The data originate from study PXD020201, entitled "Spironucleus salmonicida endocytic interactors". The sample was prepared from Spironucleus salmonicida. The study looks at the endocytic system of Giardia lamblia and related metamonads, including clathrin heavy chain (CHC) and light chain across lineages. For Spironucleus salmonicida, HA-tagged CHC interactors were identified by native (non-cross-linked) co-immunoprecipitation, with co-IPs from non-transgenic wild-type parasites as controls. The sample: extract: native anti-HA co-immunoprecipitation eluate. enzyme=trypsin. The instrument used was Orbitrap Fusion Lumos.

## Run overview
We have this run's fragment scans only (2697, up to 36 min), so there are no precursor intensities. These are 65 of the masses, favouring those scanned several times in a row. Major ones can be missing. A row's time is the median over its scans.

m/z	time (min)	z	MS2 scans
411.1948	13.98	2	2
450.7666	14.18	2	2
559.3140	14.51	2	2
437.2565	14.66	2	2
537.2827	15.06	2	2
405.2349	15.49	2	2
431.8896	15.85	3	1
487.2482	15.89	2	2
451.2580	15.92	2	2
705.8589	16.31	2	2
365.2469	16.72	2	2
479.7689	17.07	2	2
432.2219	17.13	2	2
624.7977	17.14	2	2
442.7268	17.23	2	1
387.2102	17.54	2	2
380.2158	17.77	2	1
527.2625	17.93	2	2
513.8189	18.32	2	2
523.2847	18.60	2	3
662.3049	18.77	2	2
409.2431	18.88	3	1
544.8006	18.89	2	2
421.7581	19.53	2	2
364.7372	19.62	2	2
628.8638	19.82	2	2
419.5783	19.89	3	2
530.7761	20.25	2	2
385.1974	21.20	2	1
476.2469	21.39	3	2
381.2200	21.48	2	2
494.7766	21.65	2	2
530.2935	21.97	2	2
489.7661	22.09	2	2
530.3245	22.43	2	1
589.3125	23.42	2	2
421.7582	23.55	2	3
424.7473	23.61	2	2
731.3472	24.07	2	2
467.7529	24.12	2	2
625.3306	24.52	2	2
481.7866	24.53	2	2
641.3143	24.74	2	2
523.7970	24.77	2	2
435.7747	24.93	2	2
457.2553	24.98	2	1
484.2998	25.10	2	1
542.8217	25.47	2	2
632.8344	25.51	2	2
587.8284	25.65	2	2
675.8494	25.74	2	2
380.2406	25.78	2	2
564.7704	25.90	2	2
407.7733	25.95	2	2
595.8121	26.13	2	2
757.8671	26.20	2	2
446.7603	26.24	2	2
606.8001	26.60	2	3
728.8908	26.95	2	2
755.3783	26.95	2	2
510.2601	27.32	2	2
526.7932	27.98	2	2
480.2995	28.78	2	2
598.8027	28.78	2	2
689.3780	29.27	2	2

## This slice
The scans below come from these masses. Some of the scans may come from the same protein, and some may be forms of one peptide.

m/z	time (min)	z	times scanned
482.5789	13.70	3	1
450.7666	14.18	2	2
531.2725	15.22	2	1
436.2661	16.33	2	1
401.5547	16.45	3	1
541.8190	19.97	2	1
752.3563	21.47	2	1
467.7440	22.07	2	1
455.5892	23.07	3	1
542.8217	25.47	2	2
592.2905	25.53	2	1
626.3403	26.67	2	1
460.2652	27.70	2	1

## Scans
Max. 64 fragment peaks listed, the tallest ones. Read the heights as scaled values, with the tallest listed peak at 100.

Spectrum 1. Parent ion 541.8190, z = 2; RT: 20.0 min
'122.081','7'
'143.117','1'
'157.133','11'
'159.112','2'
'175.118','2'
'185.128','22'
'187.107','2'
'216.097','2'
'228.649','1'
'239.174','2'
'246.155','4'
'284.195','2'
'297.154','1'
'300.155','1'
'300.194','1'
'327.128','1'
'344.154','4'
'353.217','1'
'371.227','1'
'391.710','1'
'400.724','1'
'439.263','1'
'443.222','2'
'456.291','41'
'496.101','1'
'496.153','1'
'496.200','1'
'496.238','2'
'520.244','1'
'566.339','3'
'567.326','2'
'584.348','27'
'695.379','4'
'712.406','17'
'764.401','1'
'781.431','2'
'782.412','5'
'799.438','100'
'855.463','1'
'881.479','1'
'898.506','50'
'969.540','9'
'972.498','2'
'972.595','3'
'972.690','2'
Fragment annotation:
m/z 175.12: y1
m/z 246.16: y2
m/z 456.29: y4
m/z 584.35: y5
m/z 712.41: y6
m/z 799.44: y7
m/z 898.51: y8
m/z 969.54: y9
m/z 185.13: b2
m/z 284.20: b3
m/z 371.23: b4
m/z 439.26: y4-NH3
m/z 567.33: y5-NH3
m/z 695.38: y6-NH3
m/z 781.43: y7-H2O
m/z 782.41: y7-NH3
m/z 391.71: y7-NH3^2
m/z 881.48: y8-NH3
m/z 353.22: b4-H2O
m/z 157.13: a2
m/z 159.11: int VS-CO
m/z 187.11: int VS
m/z 216.10: int SQ
m/z 344.15: int SQQ
m/z 443.22: int VSQQ
Suggested sequence: LAVSQQPLAR
Estimated confidence: 99%
Alternatives: nothing close

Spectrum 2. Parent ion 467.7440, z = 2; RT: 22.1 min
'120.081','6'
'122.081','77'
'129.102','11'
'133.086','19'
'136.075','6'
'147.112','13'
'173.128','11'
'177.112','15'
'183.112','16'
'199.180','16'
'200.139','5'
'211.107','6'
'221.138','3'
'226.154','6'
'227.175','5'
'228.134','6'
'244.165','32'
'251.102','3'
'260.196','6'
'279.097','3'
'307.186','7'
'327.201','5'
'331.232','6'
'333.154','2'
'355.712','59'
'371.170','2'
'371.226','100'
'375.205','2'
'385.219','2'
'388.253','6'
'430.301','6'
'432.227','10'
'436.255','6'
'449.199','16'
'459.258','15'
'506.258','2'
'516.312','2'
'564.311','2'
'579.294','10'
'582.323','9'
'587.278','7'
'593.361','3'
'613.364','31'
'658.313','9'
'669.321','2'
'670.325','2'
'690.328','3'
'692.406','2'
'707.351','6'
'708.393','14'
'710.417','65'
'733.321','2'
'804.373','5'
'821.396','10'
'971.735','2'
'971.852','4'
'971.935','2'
Fragment annotation:
m/z 147.11: y1
m/z 244.17: y2
m/z 375.21: y3
m/z 432.23: y4
m/z 579.29: y5
m/z 707.35: y6
m/z 821.40: y7
m/z 228.13: b2
m/z 129.10: y1-H2O
m/z 226.15: y2-H2O
m/z 690.33: y6-NH3
m/z 804.37: y7-NH3
m/z 211.11: b2-NH3
m/z 200.14: a2
m/z 120.08: F immonium
Suggested sequence: LNQFGMPK
Estimated confidence: 99%
Alternatives: nothing close

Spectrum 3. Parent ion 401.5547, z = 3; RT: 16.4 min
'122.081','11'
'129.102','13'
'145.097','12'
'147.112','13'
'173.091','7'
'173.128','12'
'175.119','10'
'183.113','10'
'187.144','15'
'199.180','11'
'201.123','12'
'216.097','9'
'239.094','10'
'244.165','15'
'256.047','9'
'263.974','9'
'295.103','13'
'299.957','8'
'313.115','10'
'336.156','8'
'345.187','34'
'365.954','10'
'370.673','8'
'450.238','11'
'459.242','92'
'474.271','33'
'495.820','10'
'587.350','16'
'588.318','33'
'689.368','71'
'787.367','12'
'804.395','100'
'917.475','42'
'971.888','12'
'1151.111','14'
Fragment annotation:
m/z 175.12: y1
m/z 588.32: y5
m/z 689.37: y6
m/z 345.19: y6^2
m/z 804.40: y7
m/z 917.48: y8
m/z 459.24: y8^2
m/z 173.09: b2
m/z 787.37: y7-NH3
m/z 450.24: y8-H2O^2
m/z 145.10: a2
m/z 216.10: int TN
Suggested sequence: ATILDTNGNKR
Estimated confidence: 99%
Alternatives: nothing close

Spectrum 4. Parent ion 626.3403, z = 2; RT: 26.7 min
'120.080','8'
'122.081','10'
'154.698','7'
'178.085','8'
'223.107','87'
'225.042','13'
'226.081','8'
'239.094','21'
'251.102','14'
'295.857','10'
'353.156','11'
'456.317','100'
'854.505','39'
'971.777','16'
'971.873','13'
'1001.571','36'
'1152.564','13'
Fragment annotation:
m/z 456.32: y4
m/z 854.51: y8
m/z 1001.57: y9
m/z 251.10: b2
m/z 223.11: a2
m/z 120.08: F immonium
Suggested sequence: SYFGNQVPLVK
Estimated confidence: 90%
Alternatives: nothing close

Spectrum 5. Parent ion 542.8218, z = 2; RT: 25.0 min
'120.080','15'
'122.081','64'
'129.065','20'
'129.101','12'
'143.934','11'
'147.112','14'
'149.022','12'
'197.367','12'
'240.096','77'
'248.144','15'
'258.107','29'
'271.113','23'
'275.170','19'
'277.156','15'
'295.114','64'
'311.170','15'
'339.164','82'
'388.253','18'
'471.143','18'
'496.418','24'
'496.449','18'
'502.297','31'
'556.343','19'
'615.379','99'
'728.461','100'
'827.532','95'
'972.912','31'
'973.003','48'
Fragment annotation:
m/z 147.11: y1
m/z 275.17: y2
m/z 388.25: y3
m/z 502.30: y4
m/z 615.38: y5
m/z 728.46: y6
m/z 827.53: y7
m/z 258.11: b2
m/z 129.10: y1-H2O
m/z 240.10: b2-H2O
m/z 339.16: b3-H2O
Suggested sequence: EQVLLNLQK
Estimated confidence: 99%
Alternatives: nothing close

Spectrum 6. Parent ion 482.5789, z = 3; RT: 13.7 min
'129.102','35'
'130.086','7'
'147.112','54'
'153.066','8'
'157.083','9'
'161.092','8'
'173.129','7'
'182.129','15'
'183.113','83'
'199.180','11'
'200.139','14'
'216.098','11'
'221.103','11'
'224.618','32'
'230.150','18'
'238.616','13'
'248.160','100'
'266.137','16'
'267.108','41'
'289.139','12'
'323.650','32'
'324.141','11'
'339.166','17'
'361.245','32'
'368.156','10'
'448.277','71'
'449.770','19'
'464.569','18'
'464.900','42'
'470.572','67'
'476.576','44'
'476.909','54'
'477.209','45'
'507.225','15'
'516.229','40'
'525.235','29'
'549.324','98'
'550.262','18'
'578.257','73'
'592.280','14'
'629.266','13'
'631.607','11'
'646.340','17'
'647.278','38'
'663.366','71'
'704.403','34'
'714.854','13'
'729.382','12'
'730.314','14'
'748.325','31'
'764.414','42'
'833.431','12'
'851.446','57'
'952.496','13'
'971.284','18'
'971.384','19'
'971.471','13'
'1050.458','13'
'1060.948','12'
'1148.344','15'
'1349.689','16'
Fragment annotation:
m/z 147.11: y1
m/z 248.16: y2
m/z 361.25: y3
m/z 448.28: y4
m/z 549.32: y5
m/z 663.37: y6
m/z 764.41: y7
m/z 851.45: y8
m/z 952.50: y9
m/z 129.10: y1-H2O
m/z 130.09: y1-NH3
m/z 230.15: y2-H2O
m/z 646.34: y6-NH3
m/z 833.43: y8-H2O
m/z 339.17: b3-H2O
m/z 477.21: b4-NH3
m/z 238.62: b4-H2O^2
m/z 578.26: b5-NH3
m/z 289.14: b5-H2O^2
m/z 200.14: a2
m/z 476.58: p-H2O^3
m/z 216.10: int TN
m/z 267.11: int EH
m/z 368.16: int EHT
m/z 476.91: p-H2O^3 M+1
Suggested sequence: QVEHTSTNTSITK
Estimated confidence: 99%
Alternatives: nothing close

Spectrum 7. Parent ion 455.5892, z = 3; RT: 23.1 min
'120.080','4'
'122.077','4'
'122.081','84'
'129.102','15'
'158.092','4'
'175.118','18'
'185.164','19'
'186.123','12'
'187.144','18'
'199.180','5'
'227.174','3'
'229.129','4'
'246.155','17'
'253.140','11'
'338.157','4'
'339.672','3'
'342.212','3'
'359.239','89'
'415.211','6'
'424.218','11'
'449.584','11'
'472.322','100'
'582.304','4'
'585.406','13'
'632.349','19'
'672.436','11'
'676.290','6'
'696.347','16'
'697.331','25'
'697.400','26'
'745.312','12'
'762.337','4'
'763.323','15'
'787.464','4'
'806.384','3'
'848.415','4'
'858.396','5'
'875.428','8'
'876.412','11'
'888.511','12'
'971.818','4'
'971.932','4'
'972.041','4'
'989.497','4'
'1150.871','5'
Fragment annotation:
m/z 175.12: y1
m/z 246.16: y2
m/z 359.24: y3
m/z 472.32: y4
m/z 585.41: y5
m/z 672.44: y6
m/z 787.46: y7
m/z 888.51: y8
m/z 229.13: y2-NH3
m/z 342.21: y3-NH3
m/z 676.29: b6-NH3
m/z 338.16: b6-H2O^2
m/z 762.34: b7-H2O
m/z 763.32: b7-NH3
m/z 875.43: b8-H2O
m/z 876.41: b8-NH3
m/z 989.50: b9-NH3
m/z 158.09: a2
m/z 449.58: p-H2O^3
m/z 199.18: int LI-CO
m/z 227.17: int LI
Suggested sequence: QGYKTDSLILAR
Estimated confidence: 99%
Alternatives: nothing close

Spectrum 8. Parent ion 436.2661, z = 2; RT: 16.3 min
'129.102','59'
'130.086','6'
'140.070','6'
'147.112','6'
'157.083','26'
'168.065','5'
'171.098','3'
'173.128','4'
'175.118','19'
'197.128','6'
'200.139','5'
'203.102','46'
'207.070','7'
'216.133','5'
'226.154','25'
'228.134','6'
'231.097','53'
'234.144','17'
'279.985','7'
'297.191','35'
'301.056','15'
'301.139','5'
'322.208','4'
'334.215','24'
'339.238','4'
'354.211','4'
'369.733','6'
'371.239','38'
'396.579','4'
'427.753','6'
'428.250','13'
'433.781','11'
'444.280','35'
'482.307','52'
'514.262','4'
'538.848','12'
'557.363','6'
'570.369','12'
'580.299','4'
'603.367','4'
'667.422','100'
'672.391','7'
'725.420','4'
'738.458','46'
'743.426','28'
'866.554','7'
Fragment annotation:
m/z 147.11: y1
m/z 234.14: y2
m/z 444.28: y4
m/z 557.36: y5
m/z 672.39: y6
m/z 743.43: y7
m/z 200.14: b2
m/z 428.25: b4
m/z 725.42: b7
m/z 129.10: y1-H2O
m/z 130.09: y1-NH3
m/z 216.13: y2-H2O
m/z 427.75: p-NH3^2
Suggested sequence: KADIPISK
Estimated confidence: 99%
Alternatives: nothing close

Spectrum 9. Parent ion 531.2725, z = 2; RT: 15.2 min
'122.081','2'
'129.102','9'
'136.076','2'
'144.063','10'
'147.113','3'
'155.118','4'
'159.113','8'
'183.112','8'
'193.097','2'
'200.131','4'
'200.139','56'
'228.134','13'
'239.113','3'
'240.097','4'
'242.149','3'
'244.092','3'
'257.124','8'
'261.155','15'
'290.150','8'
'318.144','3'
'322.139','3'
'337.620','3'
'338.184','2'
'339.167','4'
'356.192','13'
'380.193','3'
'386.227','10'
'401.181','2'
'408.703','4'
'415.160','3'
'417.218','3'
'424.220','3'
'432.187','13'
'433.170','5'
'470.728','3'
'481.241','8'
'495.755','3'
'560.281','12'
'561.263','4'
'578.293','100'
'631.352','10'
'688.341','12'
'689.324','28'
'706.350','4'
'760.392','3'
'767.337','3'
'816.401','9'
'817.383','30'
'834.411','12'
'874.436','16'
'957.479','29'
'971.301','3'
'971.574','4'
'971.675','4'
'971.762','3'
Fragment annotation:
m/z 147.11: y1
m/z 261.16: y2
m/z 424.22: y3
m/z 481.24: y4
m/z 578.29: y5
m/z 706.35: y6
m/z 834.41: y7
m/z 228.13: b2
m/z 356.19: b3
m/z 129.10: y1-H2O
m/z 561.26: y5-NH3
m/z 689.32: y6-NH3
m/z 817.38: y7-NH3
m/z 338.18: b3-H2O
m/z 339.17: b3-NH3
m/z 200.14: a2
m/z 242.15: int LQ
m/z 257.12: int QQ
m/z 318.14: int PGY
m/z 432.19: int PGYN
m/z 136.08: Y immonium
Suggested sequence: NLQQPGYNK
Estimated confidence: 99%
Alternatives: nothing close

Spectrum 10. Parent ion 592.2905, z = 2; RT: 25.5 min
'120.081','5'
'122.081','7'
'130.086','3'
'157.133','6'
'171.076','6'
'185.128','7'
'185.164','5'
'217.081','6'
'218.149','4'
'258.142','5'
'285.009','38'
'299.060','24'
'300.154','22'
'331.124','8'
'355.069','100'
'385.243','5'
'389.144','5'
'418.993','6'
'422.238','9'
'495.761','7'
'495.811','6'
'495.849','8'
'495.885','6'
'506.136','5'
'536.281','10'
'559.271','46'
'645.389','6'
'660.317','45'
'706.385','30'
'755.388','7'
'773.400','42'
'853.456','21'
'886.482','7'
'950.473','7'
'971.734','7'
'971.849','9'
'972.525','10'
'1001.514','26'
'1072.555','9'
Fragment annotation:
m/z 422.24: y3
m/z 536.28: y4
m/z 706.39: y6
m/z 853.46: y7
m/z 217.08: b2
m/z 331.12: b3
m/z 130.09: y1-NH3
m/z 258.14: y2-NH3
m/z 950.47: y8-NH3
m/z 120.08: F immonium
Suggested sequence: TDNFGINFQK
Estimated confidence: 99%
Alternatives: nothing close

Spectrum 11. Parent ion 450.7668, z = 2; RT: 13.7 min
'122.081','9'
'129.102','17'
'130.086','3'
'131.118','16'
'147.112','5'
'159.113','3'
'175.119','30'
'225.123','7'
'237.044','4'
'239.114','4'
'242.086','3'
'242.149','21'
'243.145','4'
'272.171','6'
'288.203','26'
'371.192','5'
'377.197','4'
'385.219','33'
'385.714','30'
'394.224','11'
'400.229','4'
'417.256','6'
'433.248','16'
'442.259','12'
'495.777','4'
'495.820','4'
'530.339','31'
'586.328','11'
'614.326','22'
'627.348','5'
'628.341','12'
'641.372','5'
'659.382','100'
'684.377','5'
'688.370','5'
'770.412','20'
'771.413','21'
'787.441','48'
Fragment annotation:
m/z 175.12: y1
m/z 417.26: y3
m/z 530.34: y4
m/z 659.38: y5
m/z 787.44: y6
m/z 394.22: y6^2
m/z 242.15: b2
m/z 371.19: b3
m/z 400.23: y3-NH3
m/z 641.37: y5-H2O
m/z 770.41: y6-NH3
m/z 385.22: y6-H2O^2
m/z 385.71: y6-NH3^2
m/z 225.12: b2-NH3
m/z 243.15: int NK
Suggested sequence: IQELNKR
Estimated confidence: 90%
Alternatives: nothing close

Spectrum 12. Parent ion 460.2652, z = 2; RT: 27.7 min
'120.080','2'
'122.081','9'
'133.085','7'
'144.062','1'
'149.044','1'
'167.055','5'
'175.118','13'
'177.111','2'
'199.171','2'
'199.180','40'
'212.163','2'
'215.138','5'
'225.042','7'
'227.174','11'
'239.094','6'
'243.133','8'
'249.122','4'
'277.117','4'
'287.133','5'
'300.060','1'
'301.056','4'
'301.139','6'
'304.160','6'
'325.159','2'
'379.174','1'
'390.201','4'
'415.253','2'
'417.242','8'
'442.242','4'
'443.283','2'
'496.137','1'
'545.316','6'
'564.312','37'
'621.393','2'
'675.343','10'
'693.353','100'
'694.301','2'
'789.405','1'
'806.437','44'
Fragment annotation:
m/z 175.12: y1
m/z 304.16: y2
m/z 417.24: y3
m/z 564.31: y4
m/z 693.35: y5
m/z 806.44: y6
m/z 227.17: b2
m/z 287.13: y2-NH3
m/z 675.34: y5-H2O
m/z 789.41: y6-NH3
m/z 199.18: a2
m/z 215.14: int LE-CO
m/z 243.13: int LE
m/z 249.12: int EF-CO
m/z 277.12: int EF
m/z 390.20: int LEF
m/z 120.08: F immonium
Suggested sequence: ILEFIER
Estimated confidence: 99%
Alternatives: nothing close

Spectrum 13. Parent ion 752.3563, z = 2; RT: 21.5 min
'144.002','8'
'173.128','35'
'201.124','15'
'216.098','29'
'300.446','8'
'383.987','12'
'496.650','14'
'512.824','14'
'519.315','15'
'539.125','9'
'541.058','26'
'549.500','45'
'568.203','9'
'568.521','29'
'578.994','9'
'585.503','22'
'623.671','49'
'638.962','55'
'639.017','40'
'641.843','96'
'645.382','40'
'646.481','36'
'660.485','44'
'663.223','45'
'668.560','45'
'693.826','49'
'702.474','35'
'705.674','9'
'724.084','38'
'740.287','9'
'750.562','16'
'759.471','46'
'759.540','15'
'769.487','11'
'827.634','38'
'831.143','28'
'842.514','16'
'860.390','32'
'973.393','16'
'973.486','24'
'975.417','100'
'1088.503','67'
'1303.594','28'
Fragment annotation:
m/z 860.39: y7
m/z 975.42: y8
m/z 1088.50: y9
m/z 1303.59: y11
m/z 201.12: b2
m/z 173.13: a2
Suggested sequence: SISQIDYSNTYGR
Estimated confidence: 90%
Alternatives: nothing close

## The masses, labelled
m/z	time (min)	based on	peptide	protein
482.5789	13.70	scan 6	QVEHTSTNTSITK	Kinase, CDC7 (V6LGT2)
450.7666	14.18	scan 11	IQELNKR	Kinase, CDC7 (V6LGT2)
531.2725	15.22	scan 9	NLQQPGYNK	Kinase, CDC7 (V6LGT2)
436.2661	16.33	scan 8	KADIPISK	Kinase, CDC7 (V6LGT2)
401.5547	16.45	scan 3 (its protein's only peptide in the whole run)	ATILDTNGNKR	a variant or close relative of Uncharacterized protein (V6LQ64) (rests on one peptide)
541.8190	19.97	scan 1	LAVSQQPLAR	Importin beta-3 subunit (V6LJY6)
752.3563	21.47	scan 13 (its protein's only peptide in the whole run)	SISQIDYSNTYGR	Uncharacterized protein (V6LNJ2) (rests on one peptide)
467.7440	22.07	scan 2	LNQFGMPK	Importin beta-3 subunit (V6LJY6)
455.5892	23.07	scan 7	QGYKTDSLILAR	Eukaryotic translation initiation factor 2B epsilon subunit (V6LPP3)
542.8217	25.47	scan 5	EQVLLNLQK	Eukaryotic translation initiation factor 2B epsilon subunit (V6LPP3)
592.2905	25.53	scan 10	TDNFGINFQK	Peptidase M14 like family protein (V6LYA1)
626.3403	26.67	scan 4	SYFGNQVPLVK	Peptidase M14 like family protein (V6LYA1)
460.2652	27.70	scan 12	ILEFIER	Importin beta-3 subunit (V6LJY6)

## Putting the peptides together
- Scans 1, 2 and 12: 3 peptides of Importin beta-3 subunit (SS50377_16351, V6LJY6). These scans cover residues 98-107 and 160-174 of its 1055 residues.
- Scans 4 and 10: 2 peptides of Peptidase M14 like family protein (SS50377_11289, V6LYA1). These scans cover residues 359-369 and 466-475 of its 838 residues.
- Scans 5 and 7: 2 peptides of Eukaryotic translation initiation factor 2B epsilon subunit (SS50377_13793, V6LPP3). These scans cover residues 194-202 and 780-791 of its 923 residues.
- Scans 6, 8, 9 and 11: 4 peptides of Kinase, CDC7 (SS50377_16552, V6LGT2). These scans cover residues 693-712, 809-817 and 1100-1107 of its 1348 residues.